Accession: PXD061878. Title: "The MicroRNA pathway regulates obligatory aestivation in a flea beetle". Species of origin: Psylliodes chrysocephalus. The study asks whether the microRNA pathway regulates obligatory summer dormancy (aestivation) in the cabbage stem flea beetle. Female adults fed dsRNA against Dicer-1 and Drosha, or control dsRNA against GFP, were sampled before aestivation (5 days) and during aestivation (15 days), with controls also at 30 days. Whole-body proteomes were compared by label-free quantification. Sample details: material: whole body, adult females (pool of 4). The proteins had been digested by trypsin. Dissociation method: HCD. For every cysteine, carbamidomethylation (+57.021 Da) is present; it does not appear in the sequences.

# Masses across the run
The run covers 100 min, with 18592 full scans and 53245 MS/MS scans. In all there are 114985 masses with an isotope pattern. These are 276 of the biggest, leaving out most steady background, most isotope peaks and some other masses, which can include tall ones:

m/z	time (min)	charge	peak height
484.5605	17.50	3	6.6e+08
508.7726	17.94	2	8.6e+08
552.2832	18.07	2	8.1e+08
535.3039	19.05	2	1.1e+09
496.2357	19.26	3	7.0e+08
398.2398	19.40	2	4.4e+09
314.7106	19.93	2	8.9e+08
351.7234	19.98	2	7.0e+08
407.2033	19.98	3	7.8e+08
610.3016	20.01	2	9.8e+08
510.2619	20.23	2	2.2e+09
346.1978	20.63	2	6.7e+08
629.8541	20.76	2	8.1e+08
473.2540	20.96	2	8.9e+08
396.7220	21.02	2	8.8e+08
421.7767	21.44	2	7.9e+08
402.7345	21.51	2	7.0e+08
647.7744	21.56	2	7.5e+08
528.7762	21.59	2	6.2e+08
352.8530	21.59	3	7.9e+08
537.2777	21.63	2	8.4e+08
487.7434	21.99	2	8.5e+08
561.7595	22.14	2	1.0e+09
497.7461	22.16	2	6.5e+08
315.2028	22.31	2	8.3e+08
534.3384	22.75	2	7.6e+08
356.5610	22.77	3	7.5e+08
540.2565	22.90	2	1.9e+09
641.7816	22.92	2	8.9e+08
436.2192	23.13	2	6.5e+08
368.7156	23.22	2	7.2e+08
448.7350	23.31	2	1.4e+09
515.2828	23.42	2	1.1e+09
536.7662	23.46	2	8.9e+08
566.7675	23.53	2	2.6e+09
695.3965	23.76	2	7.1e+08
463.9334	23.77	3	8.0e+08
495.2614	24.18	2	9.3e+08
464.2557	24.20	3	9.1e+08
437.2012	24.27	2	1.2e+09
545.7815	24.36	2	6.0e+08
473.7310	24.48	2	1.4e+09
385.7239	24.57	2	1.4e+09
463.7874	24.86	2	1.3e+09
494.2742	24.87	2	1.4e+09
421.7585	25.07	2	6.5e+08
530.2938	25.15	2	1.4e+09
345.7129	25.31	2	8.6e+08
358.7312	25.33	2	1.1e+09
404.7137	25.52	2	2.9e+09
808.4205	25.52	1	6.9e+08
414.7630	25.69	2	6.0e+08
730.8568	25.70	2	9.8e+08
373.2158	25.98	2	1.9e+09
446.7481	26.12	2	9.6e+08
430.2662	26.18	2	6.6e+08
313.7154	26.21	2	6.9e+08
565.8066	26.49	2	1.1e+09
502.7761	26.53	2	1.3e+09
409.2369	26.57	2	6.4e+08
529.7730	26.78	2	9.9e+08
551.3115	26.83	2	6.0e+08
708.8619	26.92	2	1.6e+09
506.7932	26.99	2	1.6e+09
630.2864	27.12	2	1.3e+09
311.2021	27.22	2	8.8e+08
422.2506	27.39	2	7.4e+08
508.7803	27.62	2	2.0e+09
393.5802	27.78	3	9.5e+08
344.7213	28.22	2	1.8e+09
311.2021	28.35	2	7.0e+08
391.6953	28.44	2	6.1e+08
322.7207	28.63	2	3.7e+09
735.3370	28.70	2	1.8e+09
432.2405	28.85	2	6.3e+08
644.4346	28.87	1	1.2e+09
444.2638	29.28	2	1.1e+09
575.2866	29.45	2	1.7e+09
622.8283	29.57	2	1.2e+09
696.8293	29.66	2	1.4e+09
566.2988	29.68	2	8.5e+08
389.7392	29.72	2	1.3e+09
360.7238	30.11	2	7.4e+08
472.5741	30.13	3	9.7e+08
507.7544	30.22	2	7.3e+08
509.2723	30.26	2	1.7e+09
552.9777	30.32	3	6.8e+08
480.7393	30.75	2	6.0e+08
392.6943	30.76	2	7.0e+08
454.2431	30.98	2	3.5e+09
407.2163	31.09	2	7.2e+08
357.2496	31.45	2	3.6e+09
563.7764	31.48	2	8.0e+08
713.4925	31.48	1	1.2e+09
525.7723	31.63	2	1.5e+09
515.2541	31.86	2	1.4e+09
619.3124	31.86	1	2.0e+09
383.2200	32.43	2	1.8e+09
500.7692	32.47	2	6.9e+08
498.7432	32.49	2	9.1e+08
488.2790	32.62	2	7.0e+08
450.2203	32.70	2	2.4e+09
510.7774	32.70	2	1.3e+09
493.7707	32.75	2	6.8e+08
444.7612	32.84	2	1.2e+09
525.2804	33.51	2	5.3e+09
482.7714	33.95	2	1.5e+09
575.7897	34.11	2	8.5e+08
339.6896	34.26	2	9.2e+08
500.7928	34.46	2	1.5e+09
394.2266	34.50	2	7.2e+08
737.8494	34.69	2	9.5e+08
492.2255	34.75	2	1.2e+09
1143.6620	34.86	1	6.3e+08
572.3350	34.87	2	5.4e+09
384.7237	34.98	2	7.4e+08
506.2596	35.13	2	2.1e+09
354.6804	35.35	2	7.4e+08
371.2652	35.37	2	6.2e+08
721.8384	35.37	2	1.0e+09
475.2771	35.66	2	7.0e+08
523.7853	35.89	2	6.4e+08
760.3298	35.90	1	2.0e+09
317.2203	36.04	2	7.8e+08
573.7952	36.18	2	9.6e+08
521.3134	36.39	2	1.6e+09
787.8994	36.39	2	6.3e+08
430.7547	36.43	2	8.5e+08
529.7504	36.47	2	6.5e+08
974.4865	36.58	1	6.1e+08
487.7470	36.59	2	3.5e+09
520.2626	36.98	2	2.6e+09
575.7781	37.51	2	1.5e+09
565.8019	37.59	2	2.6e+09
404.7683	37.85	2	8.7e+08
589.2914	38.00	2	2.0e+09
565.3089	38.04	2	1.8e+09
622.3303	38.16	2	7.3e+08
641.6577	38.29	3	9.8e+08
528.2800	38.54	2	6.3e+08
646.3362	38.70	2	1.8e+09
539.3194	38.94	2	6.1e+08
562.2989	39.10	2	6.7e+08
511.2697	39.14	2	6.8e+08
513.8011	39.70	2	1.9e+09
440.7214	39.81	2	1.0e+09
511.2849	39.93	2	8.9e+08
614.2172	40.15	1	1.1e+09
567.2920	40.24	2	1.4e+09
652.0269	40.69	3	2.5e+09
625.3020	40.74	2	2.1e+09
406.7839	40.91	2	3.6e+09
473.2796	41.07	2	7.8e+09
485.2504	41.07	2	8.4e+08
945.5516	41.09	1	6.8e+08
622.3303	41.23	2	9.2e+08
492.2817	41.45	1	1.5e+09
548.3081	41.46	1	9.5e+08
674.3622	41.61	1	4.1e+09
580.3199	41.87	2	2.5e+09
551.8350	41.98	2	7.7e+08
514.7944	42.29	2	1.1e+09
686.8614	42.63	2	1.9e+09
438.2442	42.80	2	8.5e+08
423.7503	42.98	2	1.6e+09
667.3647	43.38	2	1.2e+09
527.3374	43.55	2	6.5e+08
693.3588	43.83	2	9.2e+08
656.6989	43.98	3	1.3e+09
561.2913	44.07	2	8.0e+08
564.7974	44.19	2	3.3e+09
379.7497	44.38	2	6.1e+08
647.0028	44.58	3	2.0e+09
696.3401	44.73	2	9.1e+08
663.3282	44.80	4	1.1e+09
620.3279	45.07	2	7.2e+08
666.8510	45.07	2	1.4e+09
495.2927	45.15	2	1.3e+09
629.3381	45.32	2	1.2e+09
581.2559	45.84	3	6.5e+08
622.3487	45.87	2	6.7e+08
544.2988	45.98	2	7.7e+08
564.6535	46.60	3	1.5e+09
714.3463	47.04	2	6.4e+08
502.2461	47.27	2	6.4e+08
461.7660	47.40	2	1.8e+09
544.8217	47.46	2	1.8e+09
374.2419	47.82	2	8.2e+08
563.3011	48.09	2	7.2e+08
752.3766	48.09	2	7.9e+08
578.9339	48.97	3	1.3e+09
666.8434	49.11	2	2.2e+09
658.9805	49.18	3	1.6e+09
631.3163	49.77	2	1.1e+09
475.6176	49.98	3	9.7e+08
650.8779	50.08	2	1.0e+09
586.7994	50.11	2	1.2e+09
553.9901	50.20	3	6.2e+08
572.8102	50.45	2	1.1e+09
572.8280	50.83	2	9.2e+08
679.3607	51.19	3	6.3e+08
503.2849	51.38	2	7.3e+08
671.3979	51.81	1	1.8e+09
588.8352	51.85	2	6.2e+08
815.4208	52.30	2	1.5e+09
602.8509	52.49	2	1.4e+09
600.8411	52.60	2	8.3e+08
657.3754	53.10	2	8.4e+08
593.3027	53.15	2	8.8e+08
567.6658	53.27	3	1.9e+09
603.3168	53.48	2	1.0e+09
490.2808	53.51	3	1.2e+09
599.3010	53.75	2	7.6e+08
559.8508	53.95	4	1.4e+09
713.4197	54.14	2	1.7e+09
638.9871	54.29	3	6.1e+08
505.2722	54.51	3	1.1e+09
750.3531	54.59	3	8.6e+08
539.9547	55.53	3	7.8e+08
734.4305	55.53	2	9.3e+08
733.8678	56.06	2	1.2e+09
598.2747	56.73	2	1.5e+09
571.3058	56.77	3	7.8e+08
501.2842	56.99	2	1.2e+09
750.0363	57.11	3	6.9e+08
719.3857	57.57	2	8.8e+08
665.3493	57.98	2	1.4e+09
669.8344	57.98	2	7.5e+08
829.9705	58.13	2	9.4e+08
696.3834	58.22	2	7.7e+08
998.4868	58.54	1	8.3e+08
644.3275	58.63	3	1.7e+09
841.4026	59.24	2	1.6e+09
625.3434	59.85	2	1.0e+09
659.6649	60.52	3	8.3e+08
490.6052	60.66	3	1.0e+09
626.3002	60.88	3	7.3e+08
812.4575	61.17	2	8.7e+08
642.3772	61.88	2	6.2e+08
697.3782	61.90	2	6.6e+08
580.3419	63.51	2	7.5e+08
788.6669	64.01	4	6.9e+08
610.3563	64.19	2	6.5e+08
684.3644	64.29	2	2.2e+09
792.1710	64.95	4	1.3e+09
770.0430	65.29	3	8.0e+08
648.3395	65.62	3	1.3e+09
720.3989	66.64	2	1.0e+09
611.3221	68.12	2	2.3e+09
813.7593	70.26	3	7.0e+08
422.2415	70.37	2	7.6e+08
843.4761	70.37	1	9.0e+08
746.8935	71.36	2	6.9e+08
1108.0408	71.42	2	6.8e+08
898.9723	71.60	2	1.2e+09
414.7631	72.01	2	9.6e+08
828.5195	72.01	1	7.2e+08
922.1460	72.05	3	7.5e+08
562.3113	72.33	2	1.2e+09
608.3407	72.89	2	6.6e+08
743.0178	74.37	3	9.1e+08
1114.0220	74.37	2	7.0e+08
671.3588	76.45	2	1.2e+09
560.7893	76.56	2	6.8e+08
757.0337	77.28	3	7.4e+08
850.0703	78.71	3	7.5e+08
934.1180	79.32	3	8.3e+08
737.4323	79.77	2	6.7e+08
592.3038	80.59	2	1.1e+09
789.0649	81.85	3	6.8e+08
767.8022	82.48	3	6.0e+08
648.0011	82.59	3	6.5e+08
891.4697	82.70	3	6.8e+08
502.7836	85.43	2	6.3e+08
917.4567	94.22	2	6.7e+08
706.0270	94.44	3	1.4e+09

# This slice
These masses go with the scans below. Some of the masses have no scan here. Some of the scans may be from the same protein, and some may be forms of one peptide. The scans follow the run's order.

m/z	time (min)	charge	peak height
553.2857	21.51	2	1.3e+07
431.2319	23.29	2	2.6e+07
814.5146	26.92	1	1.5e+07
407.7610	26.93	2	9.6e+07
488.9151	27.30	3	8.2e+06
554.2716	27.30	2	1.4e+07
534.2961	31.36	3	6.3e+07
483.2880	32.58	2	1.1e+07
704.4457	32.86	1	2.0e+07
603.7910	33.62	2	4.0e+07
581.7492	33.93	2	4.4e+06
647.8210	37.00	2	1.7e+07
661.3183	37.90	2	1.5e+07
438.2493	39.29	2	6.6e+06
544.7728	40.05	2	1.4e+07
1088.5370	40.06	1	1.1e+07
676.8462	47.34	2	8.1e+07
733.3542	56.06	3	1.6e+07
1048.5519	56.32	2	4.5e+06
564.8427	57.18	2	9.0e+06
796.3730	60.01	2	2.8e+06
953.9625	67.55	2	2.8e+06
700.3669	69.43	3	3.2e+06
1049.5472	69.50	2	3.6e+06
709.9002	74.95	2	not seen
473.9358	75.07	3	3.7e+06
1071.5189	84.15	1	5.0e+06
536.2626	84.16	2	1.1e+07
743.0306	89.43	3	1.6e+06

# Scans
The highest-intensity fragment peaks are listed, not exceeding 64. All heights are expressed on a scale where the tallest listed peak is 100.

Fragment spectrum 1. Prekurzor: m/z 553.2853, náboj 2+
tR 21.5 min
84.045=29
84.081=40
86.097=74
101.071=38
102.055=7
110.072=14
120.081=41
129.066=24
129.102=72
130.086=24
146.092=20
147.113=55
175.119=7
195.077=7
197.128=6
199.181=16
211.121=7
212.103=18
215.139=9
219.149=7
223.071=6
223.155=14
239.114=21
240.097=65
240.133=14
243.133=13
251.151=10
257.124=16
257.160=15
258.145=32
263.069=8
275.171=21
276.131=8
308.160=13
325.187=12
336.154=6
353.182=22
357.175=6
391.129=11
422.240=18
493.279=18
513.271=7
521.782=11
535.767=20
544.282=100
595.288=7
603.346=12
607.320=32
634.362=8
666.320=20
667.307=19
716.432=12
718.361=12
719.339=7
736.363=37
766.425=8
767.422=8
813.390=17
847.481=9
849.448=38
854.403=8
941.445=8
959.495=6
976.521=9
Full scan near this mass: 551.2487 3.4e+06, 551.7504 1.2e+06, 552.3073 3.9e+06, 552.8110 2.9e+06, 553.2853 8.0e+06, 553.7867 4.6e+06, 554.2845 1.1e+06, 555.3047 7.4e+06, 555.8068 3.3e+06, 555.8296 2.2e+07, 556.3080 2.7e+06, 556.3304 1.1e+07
Peptide matches: {"QQLENAFQK": "very strong"}
Source protein: Alcohol dehydrogenase (PSYICH_LOCUS8576, A0A9P0CYU8)
Fragment annotation:
m/z 544.282: prec-H2O++
m/z 86.097: immonium L/I
m/z 129.102: y1-H2O+
m/z 240.097: b2-NH3+
m/z 147.113: y1+
m/z 120.081: immonium F
m/z 84.081: immonium K-NH3
m/z 101.071: a1+
m/z 849.448: y7+
m/z 736.363: y6+
m/z 258.145: y2-NH3+
m/z 607.320: y5+
m/z 84.045: immonium E-H2O
m/z 130.086: y1-NH3+
m/z 353.182: b3-NH3+
m/z 239.114: b2-H2O+
m/z 275.171: y2+
m/z 666.320: b6-H2O+
m/z 667.307: b6-NH3+
m/z 422.240: y3+
m/z 493.279: y4+
m/z 813.390: b7-H2O+
m/z 257.124: b2+
m/z 257.160: y2-H2O+
m/z 243.133: internal-LE
m/z 215.139: internal-LE-CO
m/z 941.445: b8-H2O+
m/z 595.288: b5-H2O+
m/z 719.339: y6-NH3+
m/z 102.055: immonium E
m/z 959.495: y8-H2O+
m/z 357.175: internal-LEN

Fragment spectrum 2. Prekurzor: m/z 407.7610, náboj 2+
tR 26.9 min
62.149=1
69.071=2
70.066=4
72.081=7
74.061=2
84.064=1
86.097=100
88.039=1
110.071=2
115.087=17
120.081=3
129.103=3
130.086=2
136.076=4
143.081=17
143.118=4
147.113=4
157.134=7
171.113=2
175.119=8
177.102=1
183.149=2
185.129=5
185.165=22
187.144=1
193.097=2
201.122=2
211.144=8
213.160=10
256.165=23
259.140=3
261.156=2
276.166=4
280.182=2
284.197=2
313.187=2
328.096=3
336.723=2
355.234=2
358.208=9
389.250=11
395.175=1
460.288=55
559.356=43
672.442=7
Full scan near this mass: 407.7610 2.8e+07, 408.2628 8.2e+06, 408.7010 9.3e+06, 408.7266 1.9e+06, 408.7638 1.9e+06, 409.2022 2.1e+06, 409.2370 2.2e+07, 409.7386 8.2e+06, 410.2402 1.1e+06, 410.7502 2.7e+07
Peptide matches: {"AAIVALTR": "very strong"}
Source protein: Alcohol dehydrogenase (PSYICH_LOCUS8576, A0A9P0CYU8)
Fragment annotation:
m/z 86.097: immonium L/I
m/z 460.288: y4+
m/z 559.356: y5+
m/z 256.165: b3+
m/z 185.165: internal-IV-CO
m/z 115.087: a2+
m/z 143.081: b2+
m/z 389.250: y3+
m/z 213.160: internal-IV
m/z 175.119: y1+
m/z 672.442: y6+
m/z 157.134: internal-AI-CO
m/z 72.081: immonium V
m/z 185.129: internal-AI
m/z 276.166: y2+
m/z 143.118: internal-VA-CO
m/z 259.140: y2-NH3+
m/z 280.182: y5++
m/z 284.197: internal-AIV
m/z 336.723: y6++
m/z 355.234: b4+
m/z 171.113: internal-VA
m/z 74.061: immonium T

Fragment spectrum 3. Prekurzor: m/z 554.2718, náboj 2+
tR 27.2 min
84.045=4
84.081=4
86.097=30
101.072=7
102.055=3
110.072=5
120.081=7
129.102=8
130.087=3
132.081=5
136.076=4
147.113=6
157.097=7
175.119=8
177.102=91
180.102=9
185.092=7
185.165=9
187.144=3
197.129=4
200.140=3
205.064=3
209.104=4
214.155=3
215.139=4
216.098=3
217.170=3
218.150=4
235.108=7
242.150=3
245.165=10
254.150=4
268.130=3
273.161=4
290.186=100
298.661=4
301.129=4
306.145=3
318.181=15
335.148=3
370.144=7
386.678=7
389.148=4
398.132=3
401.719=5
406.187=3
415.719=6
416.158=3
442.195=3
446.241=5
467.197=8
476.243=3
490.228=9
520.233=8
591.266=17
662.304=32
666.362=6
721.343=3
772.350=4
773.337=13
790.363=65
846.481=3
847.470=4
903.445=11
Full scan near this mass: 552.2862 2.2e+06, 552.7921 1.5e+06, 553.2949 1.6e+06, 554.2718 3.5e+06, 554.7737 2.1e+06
Peptide matches: unknown

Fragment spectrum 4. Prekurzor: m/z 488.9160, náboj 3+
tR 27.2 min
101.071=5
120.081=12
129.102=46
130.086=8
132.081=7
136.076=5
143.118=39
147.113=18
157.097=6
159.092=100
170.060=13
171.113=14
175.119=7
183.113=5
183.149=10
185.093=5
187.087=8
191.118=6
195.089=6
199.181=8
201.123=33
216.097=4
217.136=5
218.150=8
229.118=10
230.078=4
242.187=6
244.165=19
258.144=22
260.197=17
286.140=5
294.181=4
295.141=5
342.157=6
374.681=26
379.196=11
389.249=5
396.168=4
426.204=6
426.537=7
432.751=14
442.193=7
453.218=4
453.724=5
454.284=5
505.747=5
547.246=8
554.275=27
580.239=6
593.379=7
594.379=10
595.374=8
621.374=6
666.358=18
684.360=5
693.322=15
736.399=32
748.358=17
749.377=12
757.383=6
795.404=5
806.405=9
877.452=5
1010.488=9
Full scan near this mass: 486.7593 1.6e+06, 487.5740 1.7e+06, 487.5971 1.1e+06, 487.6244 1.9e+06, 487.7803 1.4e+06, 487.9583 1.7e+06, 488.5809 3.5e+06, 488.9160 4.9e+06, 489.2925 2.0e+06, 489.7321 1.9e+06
Peptide matches: {"GLWPSQEPDHVAK with an M+1 precursor": "very strong"}
Source protein: Alcohol dehydrogenase (PSYICH_LOCUS8576, A0A9P0CYU8)
Fragment annotation:
m/z 159.092: immonium W
m/z 129.102: y1-H2O+
m/z 143.118: a2+
m/z 201.123: y2-NH3+
m/z 554.275: y10++
m/z 147.113: y1+
m/z 666.358: y6+
m/z 171.113: b2+
m/z 1010.488: y9+
m/z 130.086: y1-NH3+
m/z 218.150: y2+
m/z 442.193: internal-PSQE
m/z 505.747: y9++
m/z 453.724: y8-NH3++
m/z 101.071: immonium Q
m/z 795.404: y7+

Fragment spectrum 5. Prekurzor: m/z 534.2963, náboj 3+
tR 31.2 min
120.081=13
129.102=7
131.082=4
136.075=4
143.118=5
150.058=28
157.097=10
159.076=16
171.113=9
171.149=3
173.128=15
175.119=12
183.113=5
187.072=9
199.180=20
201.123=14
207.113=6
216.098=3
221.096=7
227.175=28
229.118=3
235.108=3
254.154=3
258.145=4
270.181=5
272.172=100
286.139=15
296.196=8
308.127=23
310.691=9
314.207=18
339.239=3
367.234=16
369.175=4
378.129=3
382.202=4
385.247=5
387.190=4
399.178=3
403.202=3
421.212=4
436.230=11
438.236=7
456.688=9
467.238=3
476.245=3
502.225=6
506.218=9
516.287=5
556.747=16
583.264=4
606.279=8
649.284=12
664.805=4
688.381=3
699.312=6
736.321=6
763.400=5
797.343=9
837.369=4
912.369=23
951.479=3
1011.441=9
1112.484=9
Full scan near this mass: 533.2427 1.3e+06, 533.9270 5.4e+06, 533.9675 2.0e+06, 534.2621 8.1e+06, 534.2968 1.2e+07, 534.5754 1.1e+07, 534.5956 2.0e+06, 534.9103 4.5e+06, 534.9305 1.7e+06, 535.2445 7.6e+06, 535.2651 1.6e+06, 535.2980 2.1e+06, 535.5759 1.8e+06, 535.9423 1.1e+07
Peptide matches: {"VAVVTGGASGIGLHYAK with an M+1 precursor": "very weak"}
Source protein: Alcohol dehydrogenase (PSYICH_LOCUS8576, A0A9P0CYU8), if the peptide is right
Fragment annotation:
m/z 201.123: y2-NH3+
m/z 171.113: b2+
m/z 129.102: y1-H2O+
m/z 143.118: a2+
m/z 270.181: b3+
m/z 136.075: immonium Y
m/z 688.381: y6+

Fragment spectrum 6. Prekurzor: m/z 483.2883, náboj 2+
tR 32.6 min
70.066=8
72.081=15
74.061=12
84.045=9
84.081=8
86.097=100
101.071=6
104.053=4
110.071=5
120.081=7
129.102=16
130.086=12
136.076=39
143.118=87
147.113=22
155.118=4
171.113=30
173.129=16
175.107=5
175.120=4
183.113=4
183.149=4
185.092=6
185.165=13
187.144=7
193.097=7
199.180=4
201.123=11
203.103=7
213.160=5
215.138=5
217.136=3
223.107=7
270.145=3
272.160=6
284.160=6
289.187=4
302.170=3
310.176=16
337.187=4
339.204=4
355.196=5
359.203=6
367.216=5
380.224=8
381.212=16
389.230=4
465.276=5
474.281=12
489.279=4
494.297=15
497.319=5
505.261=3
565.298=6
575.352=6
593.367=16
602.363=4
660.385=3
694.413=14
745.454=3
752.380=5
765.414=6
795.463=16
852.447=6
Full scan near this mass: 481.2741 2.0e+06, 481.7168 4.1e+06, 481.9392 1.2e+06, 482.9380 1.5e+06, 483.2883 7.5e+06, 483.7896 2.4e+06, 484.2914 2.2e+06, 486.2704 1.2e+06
Peptide matches: {"GLTTVIAYK": "very strong"}
Source protein: Isopentenyl diphosphate synthase (ids3, A0A140AZ60)
Fragment annotation:
m/z 86.097: immonium L/I
m/z 143.118: a2+
m/z 136.076: immonium Y
m/z 171.113: b2+
m/z 147.113: y1+
m/z 129.102: y1-H2O+
m/z 795.463: y7+
m/z 310.176: y2+
m/z 381.212: y3+
m/z 593.367: y5+
m/z 173.129: internal-TV-CO
m/z 72.081: immonium V
m/z 494.297: y4+
m/z 694.413: y6+
m/z 185.165: internal-VI-CO
m/z 474.281: prec-H2O++
m/z 130.086: y1-NH3+
m/z 74.061: immonium T
m/z 201.123: internal-TV
m/z 84.081: immonium K-NH3
m/z 187.144: internal-LT-CO
m/z 203.103: internal-TT
m/z 185.092: internal-TT-H2O
m/z 284.160: internal-TTV-H2O
m/z 272.160: b3+
m/z 355.196: b4-H2O+
m/z 175.107: internal-TT-CO
m/z 215.138: internal-LT
m/z 213.160: internal-VI
m/z 389.230: y7-H2O++
m/z 183.113: internal-TV-H2O
m/z 302.170: internal-TTV

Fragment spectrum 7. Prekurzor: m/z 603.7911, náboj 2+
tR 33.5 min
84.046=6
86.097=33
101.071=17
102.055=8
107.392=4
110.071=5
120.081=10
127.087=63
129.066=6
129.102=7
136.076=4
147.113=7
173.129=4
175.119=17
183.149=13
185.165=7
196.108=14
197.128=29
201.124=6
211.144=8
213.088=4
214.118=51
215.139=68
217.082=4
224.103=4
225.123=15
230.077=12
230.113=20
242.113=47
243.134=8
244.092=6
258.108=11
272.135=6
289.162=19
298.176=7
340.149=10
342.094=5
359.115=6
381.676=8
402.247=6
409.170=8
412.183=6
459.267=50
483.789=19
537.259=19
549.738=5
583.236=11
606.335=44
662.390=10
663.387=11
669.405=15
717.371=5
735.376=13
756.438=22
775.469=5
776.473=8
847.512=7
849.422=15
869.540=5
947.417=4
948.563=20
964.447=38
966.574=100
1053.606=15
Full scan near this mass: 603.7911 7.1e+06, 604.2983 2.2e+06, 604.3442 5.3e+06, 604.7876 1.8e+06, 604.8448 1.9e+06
Peptide matches: {"EIDNEFGINR": "very strong"}
Source protein: Alcohol dehydrogenase (PSYICH_LOCUS8576, A0A9P0CYU8)
Fragment annotation:
m/z 215.139: a2+
m/z 459.267: y4+
m/z 606.335: y5+
m/z 964.447: y8+
m/z 86.097: immonium L/I
m/z 289.162: y2+
m/z 175.119: y1+
m/z 225.123: b2-H2O+
m/z 849.422: y7+
m/z 735.376: y6+
m/z 583.236: b5-H2O+
m/z 120.081: immonium F
m/z 340.149: b3-H2O+
m/z 102.055: a1+
m/z 243.134: b2+
m/z 272.135: y2-NH3+
m/z 84.046: immonium E-H2O
m/z 402.247: y3+
m/z 717.371: y6-H2O+
m/z 947.417: y8-NH3+

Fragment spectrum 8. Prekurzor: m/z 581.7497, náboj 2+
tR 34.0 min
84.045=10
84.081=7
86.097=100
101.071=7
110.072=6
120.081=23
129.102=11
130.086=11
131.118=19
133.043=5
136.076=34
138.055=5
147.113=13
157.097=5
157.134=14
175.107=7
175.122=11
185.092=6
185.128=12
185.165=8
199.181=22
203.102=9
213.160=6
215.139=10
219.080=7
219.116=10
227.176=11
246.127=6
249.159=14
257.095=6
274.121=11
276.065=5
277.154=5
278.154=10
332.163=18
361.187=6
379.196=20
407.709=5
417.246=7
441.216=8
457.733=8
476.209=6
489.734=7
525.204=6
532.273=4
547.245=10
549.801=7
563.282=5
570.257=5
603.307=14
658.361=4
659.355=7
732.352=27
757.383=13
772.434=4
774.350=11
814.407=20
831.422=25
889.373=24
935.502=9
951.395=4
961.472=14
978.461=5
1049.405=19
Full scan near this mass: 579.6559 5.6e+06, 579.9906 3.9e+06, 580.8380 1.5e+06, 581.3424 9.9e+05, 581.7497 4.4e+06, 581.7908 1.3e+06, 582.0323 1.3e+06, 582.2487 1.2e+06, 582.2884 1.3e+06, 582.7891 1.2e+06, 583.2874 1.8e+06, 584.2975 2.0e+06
Peptide matches: {"ICDGFEYMK": "very strong"}
Source protein: Spermidine synthase (PSYICH_LOCUS5013, A0A9P0GBG0)
Fragment annotation:
m/z 86.097: immonium L/I
m/z 136.076: immonium Y
m/z 889.373: y7+
m/z 120.081: immonium F
m/z 1049.405: y8+
m/z 147.113: y1+
m/z 129.102: y1-H2O+
m/z 274.121: b2+
m/z 774.350: y6+
m/z 130.086: y1-NH3+
m/z 278.154: y2+
m/z 84.045: immonium E-H2O
m/z 441.216: y3+
m/z 84.081: immonium K-NH3
m/z 525.204: y8++
m/z 246.127: a2+
m/z 133.043: immonium C(cam)
m/z 570.257: y4+

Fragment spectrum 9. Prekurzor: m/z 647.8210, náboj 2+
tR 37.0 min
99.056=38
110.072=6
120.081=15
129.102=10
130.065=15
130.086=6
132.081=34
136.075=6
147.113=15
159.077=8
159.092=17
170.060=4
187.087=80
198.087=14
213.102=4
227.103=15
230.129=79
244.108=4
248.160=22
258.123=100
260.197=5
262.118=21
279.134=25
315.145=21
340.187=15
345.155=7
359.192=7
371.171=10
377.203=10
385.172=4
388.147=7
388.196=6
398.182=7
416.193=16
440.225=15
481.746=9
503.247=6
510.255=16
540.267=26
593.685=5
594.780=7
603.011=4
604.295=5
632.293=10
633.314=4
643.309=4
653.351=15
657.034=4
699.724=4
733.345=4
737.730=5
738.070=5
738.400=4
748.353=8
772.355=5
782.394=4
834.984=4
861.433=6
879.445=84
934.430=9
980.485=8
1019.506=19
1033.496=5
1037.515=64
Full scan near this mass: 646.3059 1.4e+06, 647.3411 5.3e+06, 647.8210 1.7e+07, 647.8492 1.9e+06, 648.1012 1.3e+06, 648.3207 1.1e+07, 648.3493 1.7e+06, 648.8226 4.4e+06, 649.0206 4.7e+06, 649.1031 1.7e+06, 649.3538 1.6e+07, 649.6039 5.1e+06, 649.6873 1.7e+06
Peptide matches: {"AWGTPEIYETK": "very strong"}
Source protein: Alcohol dehydrogenase (PSYICH_LOCUS8576, A0A9P0CYU8)
Fragment annotation:
m/z 258.123: b2+
m/z 879.445: y7+
m/z 230.129: a2+
m/z 1037.515: y9+
m/z 540.267: y4+
m/z 248.160: y2+
m/z 315.145: b3+
m/z 1019.506: y9-H2O+
m/z 159.092: immonium W
m/z 416.193: b4+
m/z 510.255: y9-H2O++
m/z 147.113: y1+
m/z 227.103: internal-PE
m/z 340.187: internal-PEI
m/z 440.225: y7++
m/z 653.351: y5+
m/z 129.102: y1-H2O+
m/z 632.293: internal-PEIYE
m/z 377.203: y3+
m/z 481.746: y8-H2O++
m/z 980.485: y8+
m/z 159.077: internal-GT
m/z 359.192: y3-H2O+
m/z 345.155: internal-WGT
m/z 398.182: b4-H2O+
m/z 136.075: immonium Y
m/z 503.247: internal-PEIY
m/z 388.196: a4+
m/z 861.433: y7-H2O+
m/z 130.086: y1-NH3+
m/z 782.394: y6+
m/z 733.345: internal-PEIYET
m/z 244.108: internal-WG
m/z 385.172: internal-GTPE

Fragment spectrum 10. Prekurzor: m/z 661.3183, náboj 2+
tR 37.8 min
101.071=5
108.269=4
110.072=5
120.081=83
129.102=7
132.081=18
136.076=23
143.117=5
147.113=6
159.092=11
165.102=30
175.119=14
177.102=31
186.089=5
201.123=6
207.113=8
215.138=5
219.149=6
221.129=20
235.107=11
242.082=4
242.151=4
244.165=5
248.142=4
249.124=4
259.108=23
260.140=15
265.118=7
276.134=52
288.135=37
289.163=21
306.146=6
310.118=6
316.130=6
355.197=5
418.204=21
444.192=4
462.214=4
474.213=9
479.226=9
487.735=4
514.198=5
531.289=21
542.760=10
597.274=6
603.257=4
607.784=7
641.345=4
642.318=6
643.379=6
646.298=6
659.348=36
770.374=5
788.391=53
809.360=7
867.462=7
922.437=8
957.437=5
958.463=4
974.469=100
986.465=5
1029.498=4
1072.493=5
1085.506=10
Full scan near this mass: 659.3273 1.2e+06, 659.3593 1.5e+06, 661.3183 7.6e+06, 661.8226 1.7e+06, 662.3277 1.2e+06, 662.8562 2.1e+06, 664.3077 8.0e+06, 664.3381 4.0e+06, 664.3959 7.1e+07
Peptide matches: none found

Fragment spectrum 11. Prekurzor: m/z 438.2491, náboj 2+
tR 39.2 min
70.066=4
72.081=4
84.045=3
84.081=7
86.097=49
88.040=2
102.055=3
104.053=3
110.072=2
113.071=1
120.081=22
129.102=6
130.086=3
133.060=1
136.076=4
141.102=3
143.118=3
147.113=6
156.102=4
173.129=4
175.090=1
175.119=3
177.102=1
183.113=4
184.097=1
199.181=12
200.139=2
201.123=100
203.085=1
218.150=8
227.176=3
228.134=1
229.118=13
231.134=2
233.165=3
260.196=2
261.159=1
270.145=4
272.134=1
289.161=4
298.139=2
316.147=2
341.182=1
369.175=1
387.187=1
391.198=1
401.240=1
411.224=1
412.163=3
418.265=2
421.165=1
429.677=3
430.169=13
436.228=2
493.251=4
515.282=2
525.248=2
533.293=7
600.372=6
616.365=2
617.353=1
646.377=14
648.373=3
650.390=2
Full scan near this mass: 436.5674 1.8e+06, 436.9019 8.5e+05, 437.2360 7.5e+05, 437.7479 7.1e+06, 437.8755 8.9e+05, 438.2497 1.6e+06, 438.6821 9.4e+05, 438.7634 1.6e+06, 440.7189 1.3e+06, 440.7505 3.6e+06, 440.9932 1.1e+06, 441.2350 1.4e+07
Peptide matches: {"EVISDLAK with an M+1 precursor": "moderate", "DLSLVEAK with an M+1 precursor": "very weak"}
Different peptides fit this precursor.
Source protein: Innexin (PSYICH_LOCUS11364, A0A9P0CX72), if the peptide is right
Fragment annotation for the leading candidate:
m/z 201.123: a2+
m/z 86.097: immonium L/I
m/z 646.377: y6+
m/z 229.118: b2+
m/z 218.150: y2+
m/z 84.081: immonium K-NH3
m/z 533.293: y5+
m/z 129.102: y1-H2O+
m/z 147.113: y1+
m/z 72.081: immonium V
m/z 102.055: a1+
m/z 130.086: y1-NH3+
m/z 84.045: immonium E-H2O
m/z 515.282: y5-H2O+
m/z 88.040: immonium D
m/z 200.139: y2-H2O+
m/z 387.187: internal-SDLA
m/z 411.224: b4-H2O+

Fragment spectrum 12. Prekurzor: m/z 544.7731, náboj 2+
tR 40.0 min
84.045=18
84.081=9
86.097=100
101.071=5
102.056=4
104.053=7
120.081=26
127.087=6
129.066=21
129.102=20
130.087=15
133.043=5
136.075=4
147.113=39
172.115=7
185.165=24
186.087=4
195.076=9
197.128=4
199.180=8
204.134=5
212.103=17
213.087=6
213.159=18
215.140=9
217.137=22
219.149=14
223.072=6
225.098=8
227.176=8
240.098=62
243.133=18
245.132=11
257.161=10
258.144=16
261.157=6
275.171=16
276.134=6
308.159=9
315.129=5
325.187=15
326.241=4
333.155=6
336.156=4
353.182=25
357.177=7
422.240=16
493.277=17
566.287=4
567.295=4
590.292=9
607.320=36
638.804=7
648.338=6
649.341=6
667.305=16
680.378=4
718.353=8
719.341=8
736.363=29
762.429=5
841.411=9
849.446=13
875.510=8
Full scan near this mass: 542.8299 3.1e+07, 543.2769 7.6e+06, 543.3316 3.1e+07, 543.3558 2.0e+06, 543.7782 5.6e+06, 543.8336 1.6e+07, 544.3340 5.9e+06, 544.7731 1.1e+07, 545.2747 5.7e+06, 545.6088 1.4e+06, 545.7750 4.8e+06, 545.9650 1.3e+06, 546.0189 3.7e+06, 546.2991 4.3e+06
Against scan 1, the neutral mass is about 17.02 Da lighter. The peaks in common include scan 1's y1+, y2+, y3+, y4+, y5+, y6+ and y7+. Shifted by that mass: scan 1's b2+ to 240.098.
Peptide matches: {"[Gln->pyro-Glu]-QQLENAFQK": "very strong"}
Source protein: Alcohol dehydrogenase (PSYICH_LOCUS8576, A0A9P0CYU8)
Fragment annotation:
m/z 86.097: immonium L/I
m/z 240.098: b2+
m/z 147.113: y1+
m/z 607.320: y5+
m/z 736.363: y6+
m/z 120.081: immonium F
m/z 353.182: b3+
m/z 129.102: y1-H2O+
m/z 84.045: a1+
m/z 243.133: internal-LE
m/z 493.277: y4+
m/z 212.103: a2+
m/z 258.144: y2-NH3+
m/z 422.240: y3+
m/z 667.305: b6+
m/z 275.171: y2+
m/z 130.087: y1-NH3+
m/z 325.187: a3+
m/z 849.446: y7+
m/z 257.161: y2-H2O+
m/z 590.292: y5-NH3+
m/z 215.140: internal-LE-CO
m/z 84.081: immonium K-NH3
m/z 718.353: y6-H2O+
m/z 719.341: y6-NH3+
m/z 357.177: internal-LEN
m/z 276.134: internal-FQ
m/z 333.155: internal-NAF
m/z 223.072: b2-NH3+
m/z 101.071: immonium Q
m/z 315.129: internal-ENA
m/z 336.156: b3-NH3+
m/z 102.056: immonium E
m/z 186.087: internal-NA

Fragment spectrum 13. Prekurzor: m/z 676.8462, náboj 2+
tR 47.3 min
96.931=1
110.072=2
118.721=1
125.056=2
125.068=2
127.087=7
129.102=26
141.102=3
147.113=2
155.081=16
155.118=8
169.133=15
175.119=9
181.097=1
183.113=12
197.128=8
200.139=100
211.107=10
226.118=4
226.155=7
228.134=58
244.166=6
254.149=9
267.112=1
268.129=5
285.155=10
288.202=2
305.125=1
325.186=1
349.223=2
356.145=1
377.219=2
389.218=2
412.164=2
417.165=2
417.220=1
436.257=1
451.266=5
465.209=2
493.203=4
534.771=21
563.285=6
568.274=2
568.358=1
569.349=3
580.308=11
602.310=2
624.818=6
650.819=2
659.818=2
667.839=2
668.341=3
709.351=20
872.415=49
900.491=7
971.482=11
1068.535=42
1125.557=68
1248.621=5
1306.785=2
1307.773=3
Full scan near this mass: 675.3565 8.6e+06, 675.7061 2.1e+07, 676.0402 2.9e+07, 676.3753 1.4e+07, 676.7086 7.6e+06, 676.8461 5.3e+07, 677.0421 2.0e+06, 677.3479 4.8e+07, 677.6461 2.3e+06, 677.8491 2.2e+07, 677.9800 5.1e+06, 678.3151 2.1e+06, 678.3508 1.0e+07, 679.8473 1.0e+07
Peptide matches: {"NLGPVYEEYLR": "very strong"}
Source protein: Alcohol dehydrogenase (PSYICH_LOCUS8576, A0A9P0CYU8)
Fragment annotation:
m/z 200.139: a2+
m/z 1125.557: y9+
m/z 228.134: b2+
m/z 872.415: y6+
m/z 1068.535: y8+
m/z 534.771: y8++
m/z 709.351: y5+
m/z 155.081: internal-GP
m/z 169.133: internal-PV-CO
m/z 971.482: y7+
m/z 580.308: y4+
m/z 211.107: b2-NH3+
m/z 285.155: b3+
m/z 254.149: internal-GPV
m/z 175.119: y1+
m/z 197.128: internal-PV
m/z 127.087: internal-GP-CO
m/z 563.285: y9++
m/z 451.266: y3+
m/z 268.129: b3-NH3+
m/z 668.341: prec-H2O++ M+1
m/z 667.839: prec-H2O++
m/z 288.202: y2+

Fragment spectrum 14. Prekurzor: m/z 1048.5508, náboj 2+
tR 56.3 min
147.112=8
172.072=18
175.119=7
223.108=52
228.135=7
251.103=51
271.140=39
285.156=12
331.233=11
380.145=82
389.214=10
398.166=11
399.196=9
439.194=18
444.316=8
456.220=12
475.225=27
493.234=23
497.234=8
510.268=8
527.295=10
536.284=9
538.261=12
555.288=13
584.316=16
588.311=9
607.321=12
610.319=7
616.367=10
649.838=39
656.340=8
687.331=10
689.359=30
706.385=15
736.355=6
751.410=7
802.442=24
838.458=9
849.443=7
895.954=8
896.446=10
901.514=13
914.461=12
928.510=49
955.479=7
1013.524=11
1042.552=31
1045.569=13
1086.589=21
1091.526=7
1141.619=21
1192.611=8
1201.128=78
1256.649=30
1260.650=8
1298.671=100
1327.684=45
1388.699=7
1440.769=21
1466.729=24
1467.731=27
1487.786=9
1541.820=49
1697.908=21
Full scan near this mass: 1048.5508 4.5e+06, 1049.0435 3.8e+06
Peptide matches: {"NGVQGVTLADVNPTNGDIAIK": "very strong"}
Source protein: Alcohol dehydrogenase (PSYICH_LOCUS8576, A0A9P0CYU8)
Fragment annotation:
m/z 1541.820: y15+
m/z 928.510: y9+
m/z 1327.684: y13+
m/z 271.140: b3+
m/z 1042.552: y10+
m/z 1256.649: y12+
m/z 1440.769: y14+
m/z 1697.908: y17+
m/z 1141.619: y11+
m/z 172.072: b2+
m/z 439.194: b5-NH3+
m/z 555.288: b6+
m/z 285.156: internal-GVQ
m/z 456.220: b5+
m/z 538.261: b6-NH3+
m/z 331.233: y3+
m/z 616.367: y6+
m/z 527.295: a6+
m/z 399.196: b4+
m/z 147.112: y1+
m/z 656.340: b7+
m/z 444.316: y4+
m/z 751.410: b8-H2O+
m/z 955.479: b10+

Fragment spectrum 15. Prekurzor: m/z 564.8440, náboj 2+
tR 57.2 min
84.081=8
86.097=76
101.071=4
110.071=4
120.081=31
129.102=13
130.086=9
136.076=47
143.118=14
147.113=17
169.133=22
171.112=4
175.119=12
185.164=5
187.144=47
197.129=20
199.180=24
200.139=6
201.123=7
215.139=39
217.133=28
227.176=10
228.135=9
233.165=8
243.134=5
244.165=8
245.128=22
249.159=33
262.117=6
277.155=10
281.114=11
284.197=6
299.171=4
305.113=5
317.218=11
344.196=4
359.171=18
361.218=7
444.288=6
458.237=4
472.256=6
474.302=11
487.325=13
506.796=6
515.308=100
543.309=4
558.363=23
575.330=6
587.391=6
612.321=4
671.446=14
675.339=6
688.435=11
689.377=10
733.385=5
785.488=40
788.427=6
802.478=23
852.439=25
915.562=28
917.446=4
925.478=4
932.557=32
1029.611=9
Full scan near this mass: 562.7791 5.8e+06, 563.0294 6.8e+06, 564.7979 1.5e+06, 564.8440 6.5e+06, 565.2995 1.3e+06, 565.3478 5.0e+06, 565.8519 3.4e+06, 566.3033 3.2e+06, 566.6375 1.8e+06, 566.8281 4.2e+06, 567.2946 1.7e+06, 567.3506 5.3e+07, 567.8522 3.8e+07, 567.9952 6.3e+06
Peptide matches: {"VPFNIAGIGIK": "very strong"}
Source protein: Hemocytin (PSYICH_LOCUS1148, A0A9P0CE68)
Fragment annotation:
m/z 515.308: y10++
m/z 86.097: immonium L/I
m/z 785.488: y8+
m/z 932.557: y9+
m/z 120.081: immonium F
m/z 217.133: internal-PF-CO
m/z 558.363: y6+
m/z 245.128: internal-PF
m/z 169.133: a2+
m/z 197.129: b2+
m/z 359.171: internal-PFN
m/z 147.113: y1+
m/z 671.446: y7+
m/z 143.118: internal-GI-CO
m/z 129.102: y1-H2O+
m/z 487.325: y5+
m/z 317.218: y3+
m/z 228.135: internal-NI
m/z 1029.611: y10+
m/z 130.086: y1-NH3+
m/z 244.165: y5++
m/z 84.081: immonium K-NH3
m/z 262.117: internal-FN
m/z 200.139: internal-NI-CO
m/z 506.796: y10-NH3++
m/z 472.256: internal-PFNI
m/z 284.197: internal-IGI
m/z 458.237: b4+
m/z 171.112: internal-GI
m/z 344.196: b3+
m/z 299.171: internal-NIA

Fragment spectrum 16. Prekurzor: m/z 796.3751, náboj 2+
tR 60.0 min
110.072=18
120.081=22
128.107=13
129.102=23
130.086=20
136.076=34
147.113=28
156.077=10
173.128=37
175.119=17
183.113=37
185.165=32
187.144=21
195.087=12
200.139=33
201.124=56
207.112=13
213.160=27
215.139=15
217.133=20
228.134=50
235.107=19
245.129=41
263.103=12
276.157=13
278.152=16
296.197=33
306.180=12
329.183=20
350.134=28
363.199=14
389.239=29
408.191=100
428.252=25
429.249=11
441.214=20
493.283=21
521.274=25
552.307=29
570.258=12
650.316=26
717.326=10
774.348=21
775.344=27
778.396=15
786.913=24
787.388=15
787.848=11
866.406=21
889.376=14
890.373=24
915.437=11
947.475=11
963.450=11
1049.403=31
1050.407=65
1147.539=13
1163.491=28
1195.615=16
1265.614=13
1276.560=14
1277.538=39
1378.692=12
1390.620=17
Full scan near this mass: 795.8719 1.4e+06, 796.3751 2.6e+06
Peptide matches: {"VTLNICDGFEYMK with an M+2 precursor": "very strong"}
Source protein: Spermidine synthase (PSYICH_LOCUS5013, A0A9P0GBG0)
Fragment annotation:
m/z 1050.407: y8+ M+1
m/z 201.124: b2+
m/z 183.113: b2-H2O+
m/z 173.128: a2+
m/z 136.076: immonium Y
m/z 296.197: b3-H2O+
m/z 1049.403: y8+
m/z 147.113: y1+
m/z 775.344: y6+ M+1
m/z 428.252: b4+
m/z 890.373: y7+ M+1
m/z 129.102: y1-H2O+
m/z 120.081: immonium F
m/z 774.348: y6+
m/z 130.086: y1-NH3+
m/z 329.183: internal-TLN
m/z 441.214: y3+
m/z 278.152: y2+
m/z 889.376: y7+
m/z 570.258: y4+
m/z 717.326: y5+

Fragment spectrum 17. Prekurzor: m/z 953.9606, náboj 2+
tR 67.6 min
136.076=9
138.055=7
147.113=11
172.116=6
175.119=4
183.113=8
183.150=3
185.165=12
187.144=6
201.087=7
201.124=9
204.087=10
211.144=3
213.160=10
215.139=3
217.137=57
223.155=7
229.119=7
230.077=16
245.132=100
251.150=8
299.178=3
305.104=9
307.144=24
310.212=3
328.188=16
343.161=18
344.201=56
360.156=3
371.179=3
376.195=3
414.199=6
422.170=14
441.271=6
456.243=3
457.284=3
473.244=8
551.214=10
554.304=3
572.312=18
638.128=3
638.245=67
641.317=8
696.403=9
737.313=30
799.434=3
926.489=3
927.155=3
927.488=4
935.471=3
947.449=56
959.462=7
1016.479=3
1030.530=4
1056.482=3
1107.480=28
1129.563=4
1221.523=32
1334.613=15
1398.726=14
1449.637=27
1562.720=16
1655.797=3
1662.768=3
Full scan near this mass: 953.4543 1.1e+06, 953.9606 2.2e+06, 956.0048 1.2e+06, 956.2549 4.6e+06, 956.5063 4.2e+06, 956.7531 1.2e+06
Peptide matches: {"MLVLDLNCPIVSEDCK with an M+1 precursor": "very strong"}
Source protein: Innexin (PSYICH_LOCUS11364, A0A9P0CX72)
Fragment annotation:
m/z 245.132: b2+
m/z 638.245: y5+
m/z 217.137: a2+
m/z 947.449: y8+
m/z 344.201: b3+
m/z 1221.523: y10+
m/z 737.313: y6+
m/z 1107.480: y9+
m/z 1449.637: y12+
m/z 307.144: y2+
m/z 572.312: b5+
m/z 343.161: internal-DLN
m/z 1562.720: y13+
m/z 328.188: internal-VLD
m/z 1334.613: y11+
m/z 422.170: y3+
m/z 185.165: internal-LV-CO
m/z 147.113: y1+
m/z 213.160: internal-LV
m/z 551.214: y4+
m/z 201.124: internal-LD-CO
m/z 641.317: internal-PIVSED
m/z 959.462: b8+
m/z 229.119: internal-LD
m/z 441.271: internal-LVLD
m/z 456.243: internal-LDLN
m/z 457.284: b4+
m/z 554.304: b5-H2O+
m/z 310.212: internal-PIV
m/z 799.434: b7+
m/z 211.144: internal-PI
m/z 183.150: internal-PI-CO

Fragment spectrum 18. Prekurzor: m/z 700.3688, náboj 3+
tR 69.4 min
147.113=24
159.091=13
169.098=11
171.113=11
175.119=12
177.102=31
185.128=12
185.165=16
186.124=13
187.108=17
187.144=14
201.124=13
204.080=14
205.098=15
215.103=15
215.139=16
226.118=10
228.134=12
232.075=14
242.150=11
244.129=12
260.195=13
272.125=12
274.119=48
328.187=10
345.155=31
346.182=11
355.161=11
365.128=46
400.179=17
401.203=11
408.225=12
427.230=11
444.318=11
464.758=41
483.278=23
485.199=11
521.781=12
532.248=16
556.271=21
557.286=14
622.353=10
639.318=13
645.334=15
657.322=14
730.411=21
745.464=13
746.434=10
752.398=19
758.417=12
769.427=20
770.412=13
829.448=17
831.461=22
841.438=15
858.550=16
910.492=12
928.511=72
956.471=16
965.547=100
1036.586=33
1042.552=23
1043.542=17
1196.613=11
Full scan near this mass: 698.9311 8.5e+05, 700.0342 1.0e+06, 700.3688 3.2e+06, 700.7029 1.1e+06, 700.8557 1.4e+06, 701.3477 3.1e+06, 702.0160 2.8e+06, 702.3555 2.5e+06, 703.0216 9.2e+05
Peptide matches: {"N[Deamidated]GVQGVTLADVNPTNGDIAIK with an M+2 precursor": "strong"}
Source protein: Alcohol dehydrogenase (PSYICH_LOCUS8576, A0A9P0CYU8)
Fragment annotation:
m/z 928.511: y9+
m/z 464.758: y9++
m/z 147.113: y1+
m/z 1042.552: y10+
m/z 831.461: y8+
m/z 556.271: b6+
m/z 730.411: y7+
m/z 752.398: b8-H2O+
m/z 400.179: b4+
m/z 956.471: b10+
m/z 841.438: b9+
m/z 657.322: b7+
m/z 770.412: b8+
m/z 260.195: y2+
m/z 639.318: b7-H2O+
m/z 244.129: a3+
m/z 910.492: y9-H2O+
m/z 521.781: y10++
m/z 272.125: b3+
m/z 401.203: internal-TLAD
m/z 485.199: internal-PTNGD
m/z 444.318: y4+

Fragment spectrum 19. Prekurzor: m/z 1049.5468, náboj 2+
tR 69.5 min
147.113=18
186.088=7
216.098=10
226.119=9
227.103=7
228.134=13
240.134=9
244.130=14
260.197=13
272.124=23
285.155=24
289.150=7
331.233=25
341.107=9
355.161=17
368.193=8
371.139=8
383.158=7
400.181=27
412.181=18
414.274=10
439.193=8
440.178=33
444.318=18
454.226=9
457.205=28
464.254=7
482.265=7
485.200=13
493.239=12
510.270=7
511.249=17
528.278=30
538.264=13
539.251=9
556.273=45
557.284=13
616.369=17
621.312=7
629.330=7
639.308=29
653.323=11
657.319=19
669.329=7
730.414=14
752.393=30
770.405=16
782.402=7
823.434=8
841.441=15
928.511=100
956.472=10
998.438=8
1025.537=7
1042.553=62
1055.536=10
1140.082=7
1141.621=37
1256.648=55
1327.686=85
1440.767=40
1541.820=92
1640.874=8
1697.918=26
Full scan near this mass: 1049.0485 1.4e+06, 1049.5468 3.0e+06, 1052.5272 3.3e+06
Peptide matches: {"N[Deamidated]GVQGVTLADVNPTNGDIAIK with an M+1 precursor": "strong"}
Source protein: Alcohol dehydrogenase (PSYICH_LOCUS8576, A0A9P0CYU8)
Fragment annotation:
m/z 928.511: y9+
m/z 1541.820: y15+
m/z 1327.686: y13+
m/z 1042.553: y10+
m/z 1256.648: y12+
m/z 556.273: b6+
m/z 1440.767: y14+
m/z 1141.621: y11+
m/z 440.178: b5-NH3+
m/z 752.393: b8-H2O+
m/z 528.278: a6+
m/z 639.308: b7-H2O+
m/z 457.205: b5+
m/z 400.181: b4+
m/z 1697.918: y17+
m/z 331.233: y3+
m/z 285.155: internal-GVQ
m/z 272.124: b3+
m/z 657.319: b7+
m/z 147.113: y1+
m/z 444.318: y4+
m/z 616.369: y6+
m/z 770.405: b8+
m/z 841.441: b9+
m/z 244.130: a3+
m/z 730.414: y7+
m/z 260.197: y2+
m/z 485.200: internal-PTNGD
m/z 538.264: b6-H2O+
m/z 228.134: internal-VQ
m/z 956.472: b10+
m/z 216.098: internal-TN
m/z 1055.536: b11+
m/z 539.251: b6-NH3+
m/z 439.193: b5-H2O+
m/z 1640.874: y16+
m/z 823.434: b9-H2O+
m/z 383.158: b4-NH3+
m/z 186.088: internal-QG
m/z 629.330: a7+

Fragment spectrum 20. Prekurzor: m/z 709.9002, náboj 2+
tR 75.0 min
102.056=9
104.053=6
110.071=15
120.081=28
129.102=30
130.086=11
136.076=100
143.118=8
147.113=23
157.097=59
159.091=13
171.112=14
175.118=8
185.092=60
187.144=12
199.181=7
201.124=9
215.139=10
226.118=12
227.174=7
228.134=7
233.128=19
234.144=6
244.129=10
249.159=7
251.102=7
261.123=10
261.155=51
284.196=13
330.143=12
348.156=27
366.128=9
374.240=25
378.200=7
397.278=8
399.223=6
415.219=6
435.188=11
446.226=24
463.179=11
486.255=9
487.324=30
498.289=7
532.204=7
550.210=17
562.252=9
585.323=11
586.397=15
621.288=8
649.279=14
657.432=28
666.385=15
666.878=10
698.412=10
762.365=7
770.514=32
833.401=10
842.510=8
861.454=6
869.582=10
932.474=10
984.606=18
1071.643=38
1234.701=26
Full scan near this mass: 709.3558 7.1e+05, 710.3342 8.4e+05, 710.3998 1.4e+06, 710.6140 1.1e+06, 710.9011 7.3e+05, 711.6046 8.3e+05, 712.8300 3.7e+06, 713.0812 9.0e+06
Peptide matches: {"SPYSDVLAVLINK": "very strong"}
Source protein: Isopentenyl diphosphate synthase (ids3, A0A140AZ60)
Fragment annotation:
m/z 136.076: immonium Y
m/z 185.092: b2+
m/z 157.097: a2+
m/z 261.155: y2+
m/z 1071.643: y10+
m/z 770.514: y7+
m/z 487.324: y4+
m/z 129.102: y1-H2O+
m/z 657.432: y6+
m/z 348.156: b3+
m/z 1234.701: y11+
m/z 374.240: y3+
m/z 147.113: y1+
m/z 233.128: internal-PY-CO
m/z 984.606: y9+
m/z 550.210: b5+
m/z 666.385: y12++
m/z 586.397: y5+
m/z 649.279: b6+
m/z 171.112: internal-AV
m/z 284.196: internal-VLA
m/z 330.143: b3-H2O+
m/z 130.086: y1-NH3+
m/z 435.188: b4+
m/z 463.179: internal-PYSD
m/z 869.582: y8+
m/z 244.129: y2-NH3+
m/z 833.401: b8+
m/z 261.123: internal-PY
m/z 932.474: b9+
m/z 366.128: internal-YSD
m/z 562.252: internal-PYSDV
m/z 143.118: internal-AV-CO
m/z 397.278: internal-LAVL
m/z 621.288: a6+
m/z 199.181: internal-LI-CO
m/z 251.102: internal-YS
m/z 532.204: b5-H2O+
m/z 228.134: internal-IN
m/z 227.174: internal-LI
m/z 762.365: b7+
m/z 415.219: internal-SDVL
m/z 399.223: internal-DVLA

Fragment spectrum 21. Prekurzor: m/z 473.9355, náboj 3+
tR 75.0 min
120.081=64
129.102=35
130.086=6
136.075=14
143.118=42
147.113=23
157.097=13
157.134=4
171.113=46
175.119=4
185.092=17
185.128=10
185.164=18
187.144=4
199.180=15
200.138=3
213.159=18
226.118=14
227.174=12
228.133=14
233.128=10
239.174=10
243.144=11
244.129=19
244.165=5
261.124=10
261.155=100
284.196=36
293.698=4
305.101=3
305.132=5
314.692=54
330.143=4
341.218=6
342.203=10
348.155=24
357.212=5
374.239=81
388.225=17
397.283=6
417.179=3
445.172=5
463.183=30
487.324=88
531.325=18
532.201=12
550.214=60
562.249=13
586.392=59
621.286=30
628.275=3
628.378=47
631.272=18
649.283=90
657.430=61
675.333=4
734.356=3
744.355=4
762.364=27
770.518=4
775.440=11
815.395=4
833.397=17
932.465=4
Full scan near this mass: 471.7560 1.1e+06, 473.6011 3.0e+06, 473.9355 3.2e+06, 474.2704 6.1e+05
Peptide matches: {"SPYSDVLAVLINK with an M+1 precursor": "very strong"}
Source protein: Isopentenyl diphosphate synthase (ids3, A0A140AZ60)
Fragment annotation:
m/z 261.155: y2+
m/z 649.283: b6+
m/z 487.324: y4+
m/z 374.239: y3+
m/z 657.430: y6+
m/z 550.214: b5+
m/z 586.392: y5+
m/z 171.113: internal-AV
m/z 143.118: internal-AV-CO
m/z 284.196: internal-VLA
m/z 129.102: y1-H2O+
m/z 463.183: internal-PYSD
m/z 621.286: a6+
m/z 762.364: b7+
m/z 348.155: b3+
m/z 147.113: y1+
m/z 244.129: y2-NH3+
m/z 185.164: internal-VL-CO
m/z 631.272: b6-H2O+
m/z 213.159: internal-VL
m/z 185.092: b2+
m/z 833.397: b8+
m/z 199.180: internal-LI-CO
m/z 136.075: immonium Y
m/z 228.133: internal-IN
m/z 157.097: a2+
m/z 562.249: internal-PYSDV
m/z 227.174: internal-LI
m/z 532.201: b5-H2O+
m/z 243.144: y2-H2O+
m/z 261.124: internal-PY
m/z 185.128: internal-LA
m/z 233.128: internal-PY-CO
m/z 130.086: y1-NH3+
m/z 341.218: internal-LIN
m/z 397.283: internal-LAVL
m/z 244.165: y4++
m/z 357.212: y3-NH3+
m/z 330.143: b3-H2O+
m/z 815.395: b8-H2O+
m/z 675.333: internal-PYSDVL
m/z 770.518: y7+
m/z 293.698: y5++
m/z 744.355: b7-H2O+
m/z 932.465: b9+
m/z 157.134: internal-LA-CO
m/z 200.138: internal-IN-CO
m/z 417.179: b4-H2O+

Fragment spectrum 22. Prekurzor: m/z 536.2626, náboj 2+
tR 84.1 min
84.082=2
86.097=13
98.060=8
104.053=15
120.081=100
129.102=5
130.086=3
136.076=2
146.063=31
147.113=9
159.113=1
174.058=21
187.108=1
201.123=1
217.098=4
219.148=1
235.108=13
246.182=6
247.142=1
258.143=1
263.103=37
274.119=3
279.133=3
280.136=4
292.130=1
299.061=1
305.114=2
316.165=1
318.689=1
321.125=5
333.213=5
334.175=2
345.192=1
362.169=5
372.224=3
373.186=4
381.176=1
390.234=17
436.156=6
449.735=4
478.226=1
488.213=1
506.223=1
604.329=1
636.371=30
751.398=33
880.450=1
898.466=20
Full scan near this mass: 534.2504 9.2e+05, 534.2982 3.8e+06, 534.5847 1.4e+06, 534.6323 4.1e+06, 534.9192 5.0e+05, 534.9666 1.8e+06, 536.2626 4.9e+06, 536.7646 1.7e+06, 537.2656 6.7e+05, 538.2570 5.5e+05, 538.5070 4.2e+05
Peptide matches: {"[Acetyl]-MFDVFGSVK": "very strong"}
Source protein: Innexin (PSYICH_LOCUS11364, A0A9P0CX72)
Fragment annotation:
m/z 120.081: immonium F
m/z 263.103: internal-FD
m/z 751.398: y7+
m/z 146.063: a1+
m/z 636.371: y6+
m/z 174.058: b1+
m/z 898.466: y8+
m/z 390.234: y4+
m/z 104.053: immonium M
m/z 235.108: internal-FD-CO
m/z 147.113: y1+
m/z 436.156: b3+
m/z 246.182: y2+
m/z 333.213: y3+
m/z 321.125: b2+
m/z 362.169: internal-FDV
m/z 129.102: y1-H2O+
m/z 449.735: y8++
m/z 130.086: y1-NH3+
m/z 372.224: y4-H2O+
m/z 274.119: internal-FGS-H2O
m/z 84.082: immonium K-NH3
m/z 219.148: internal-VF-CO
m/z 292.130: internal-FGS
m/z 187.108: y4-NH3++
m/z 318.689: y6++
m/z 247.142: internal-VF
m/z 880.450: y8-H2O+

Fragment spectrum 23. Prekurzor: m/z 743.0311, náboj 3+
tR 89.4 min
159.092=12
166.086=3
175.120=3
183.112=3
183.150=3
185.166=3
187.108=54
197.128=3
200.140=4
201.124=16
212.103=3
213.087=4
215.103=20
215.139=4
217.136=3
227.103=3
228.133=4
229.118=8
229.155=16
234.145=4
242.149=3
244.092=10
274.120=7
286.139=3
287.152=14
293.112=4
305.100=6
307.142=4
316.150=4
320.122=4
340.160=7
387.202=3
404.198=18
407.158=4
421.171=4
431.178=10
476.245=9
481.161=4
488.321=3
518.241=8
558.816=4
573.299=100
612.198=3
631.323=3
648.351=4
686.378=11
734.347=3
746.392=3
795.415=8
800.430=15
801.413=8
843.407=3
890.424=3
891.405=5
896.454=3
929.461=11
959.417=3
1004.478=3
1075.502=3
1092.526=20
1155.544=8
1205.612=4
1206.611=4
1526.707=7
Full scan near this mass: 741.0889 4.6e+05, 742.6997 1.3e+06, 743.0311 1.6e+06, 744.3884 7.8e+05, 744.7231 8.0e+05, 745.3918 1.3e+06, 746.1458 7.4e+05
Peptide matches: {"DVTDFGLSWLYENLPGGQSK with an M+1 precursor": "very strong"}
Source protein: Hemocytin (PSYICH_LOCUS1148, A0A9P0CE68)
Fragment annotation:
m/z 573.299: y6+
m/z 187.108: a2+
m/z 215.103: b2+
m/z 1092.526: y10+
m/z 201.124: internal-VT
m/z 800.430: y8+
m/z 287.152: y6++
m/z 159.092: immonium W
m/z 929.461: y9+
m/z 686.378: y7+
m/z 244.092: internal-EN
m/z 431.178: b4+
m/z 476.245: y5+
m/z 340.160: internal-PGGQ
m/z 274.120: internal-SW
m/z 421.171: internal-TDFG
m/z 316.150: b3+
m/z 228.133: internal-NL
m/z 234.145: y2+
m/z 293.112: internal-YE
m/z 200.140: internal-NL-CO
m/z 320.122: internal-DFG
m/z 1205.612: y11+
m/z 1206.611: y11+ M+1
m/z 407.158: internal-YEN
m/z 183.112: internal-VT-H2O
m/z 387.202: internal-LSW
m/z 1075.502: y10-NH3+
m/z 212.103: internal-PGG

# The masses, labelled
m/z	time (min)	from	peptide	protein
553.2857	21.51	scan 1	QQLENAFQK	Alcohol dehydrogenase (A0A9P0CYU8)
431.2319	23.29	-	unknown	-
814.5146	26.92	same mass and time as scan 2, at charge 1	AAIVALTR	Alcohol dehydrogenase (A0A9P0CYU8)
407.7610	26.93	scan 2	AAIVALTR	Alcohol dehydrogenase (A0A9P0CYU8)
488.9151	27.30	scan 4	GLWPSQEPDHVAK with an M+1 precursor	Alcohol dehydrogenase (A0A9P0CYU8)
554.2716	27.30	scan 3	unknown	-
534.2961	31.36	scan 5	VAVVTGGASGIGLHYAK with an M+1 precursor (only a guess)	Alcohol dehydrogenase (A0A9P0CYU8), if the peptide is right
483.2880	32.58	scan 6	GLTTVIAYK	ids3
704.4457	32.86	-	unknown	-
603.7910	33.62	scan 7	EIDNEFGINR	Alcohol dehydrogenase (A0A9P0CYU8)
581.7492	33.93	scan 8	ICDGFEYMK	Spermidine synthase (A0A9P0GBG0)
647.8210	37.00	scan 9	AWGTPEIYETK	Alcohol dehydrogenase (A0A9P0CYU8)
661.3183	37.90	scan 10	unknown	-
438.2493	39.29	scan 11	EVISDLAK with an M+1 precursor (uncertain)	Innexin (A0A9P0CX72), if the peptide is right
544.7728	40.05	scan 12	[Gln->pyro-Glu]-QQLENAFQK	Alcohol dehydrogenase (A0A9P0CYU8)
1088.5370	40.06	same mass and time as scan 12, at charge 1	[Gln->pyro-Glu]-QQLENAFQK	Alcohol dehydrogenase (A0A9P0CYU8)
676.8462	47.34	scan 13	NLGPVYEEYLR	Alcohol dehydrogenase (A0A9P0CYU8)
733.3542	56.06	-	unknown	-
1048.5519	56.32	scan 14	NGVQGVTLADVNPTNGDIAIK	Alcohol dehydrogenase (A0A9P0CYU8)
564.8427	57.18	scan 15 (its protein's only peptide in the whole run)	VPFNIAGIGIK	Hemocytin (A0A9P0CE68) (rests on one peptide)
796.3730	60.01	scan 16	VTLNICDGFEYMK with an M+2 precursor	Spermidine synthase (A0A9P0GBG0)
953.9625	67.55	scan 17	MLVLDLNCPIVSEDCK with an M+1 precursor	Innexin (A0A9P0CX72)
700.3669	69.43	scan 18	N[Deamidated]GVQGVTLADVNPTNGDIAIK with an M+2 precursor	Alcohol dehydrogenase (A0A9P0CYU8)
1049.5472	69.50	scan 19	N[Deamidated]GVQGVTLADVNPTNGDIAIK with an M+1 precursor	Alcohol dehydrogenase (A0A9P0CYU8)
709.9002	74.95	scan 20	SPYSDVLAVLINK	ids3
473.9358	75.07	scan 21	SPYSDVLAVLINK with an M+1 precursor	ids3
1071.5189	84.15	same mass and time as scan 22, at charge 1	[Acetyl]-MFDVFGSVK	Innexin (A0A9P0CX72)
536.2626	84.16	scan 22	[Acetyl]-MFDVFGSVK	Innexin (A0A9P0CX72)
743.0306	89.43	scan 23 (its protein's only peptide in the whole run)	DVTDFGLSWLYENLPGGQSK with an M+1 precursor	Hemocytin (A0A9P0CE68) (rests on one peptide)

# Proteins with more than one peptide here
- Scans 1, 2, 4, 7, 9, 12, 13, 14, 18 and 19: 7 peptides of Alcohol dehydrogenase (PSYICH_LOCUS8576, A0A9P0CYU8). These scans cover residues 30-60, 72-80, 160-178, 202-212 and 218-230 of its 272 residues. Scan 5 may belong here too.
- Scans 6, 20 and 21: 2 peptides of Isopentenyl diphosphate synthase (ids3, A0A140AZ60). These scans cover residues 108-116 and 377-389 of its 399 residues.
- Scans 8 and 16: 2 peptides of Spermidine synthase (PSYICH_LOCUS5013, A0A9P0GBG0). These scans cover residues 137-149 of its 288 residues.
- Scans 15 and 23: 2 peptides of Hemocytin (PSYICH_LOCUS1148, A0A9P0CE68). These scans cover residues 900-910 and 3602-3621 of its 4436 residues.
- Scans 17 and 22: 2 peptides of Innexin (PSYICH_LOCUS11364, A0A9P0CX72). These scans cover residues 1-9 and 140-155 of its 359 residues. Scan 11 may belong here too.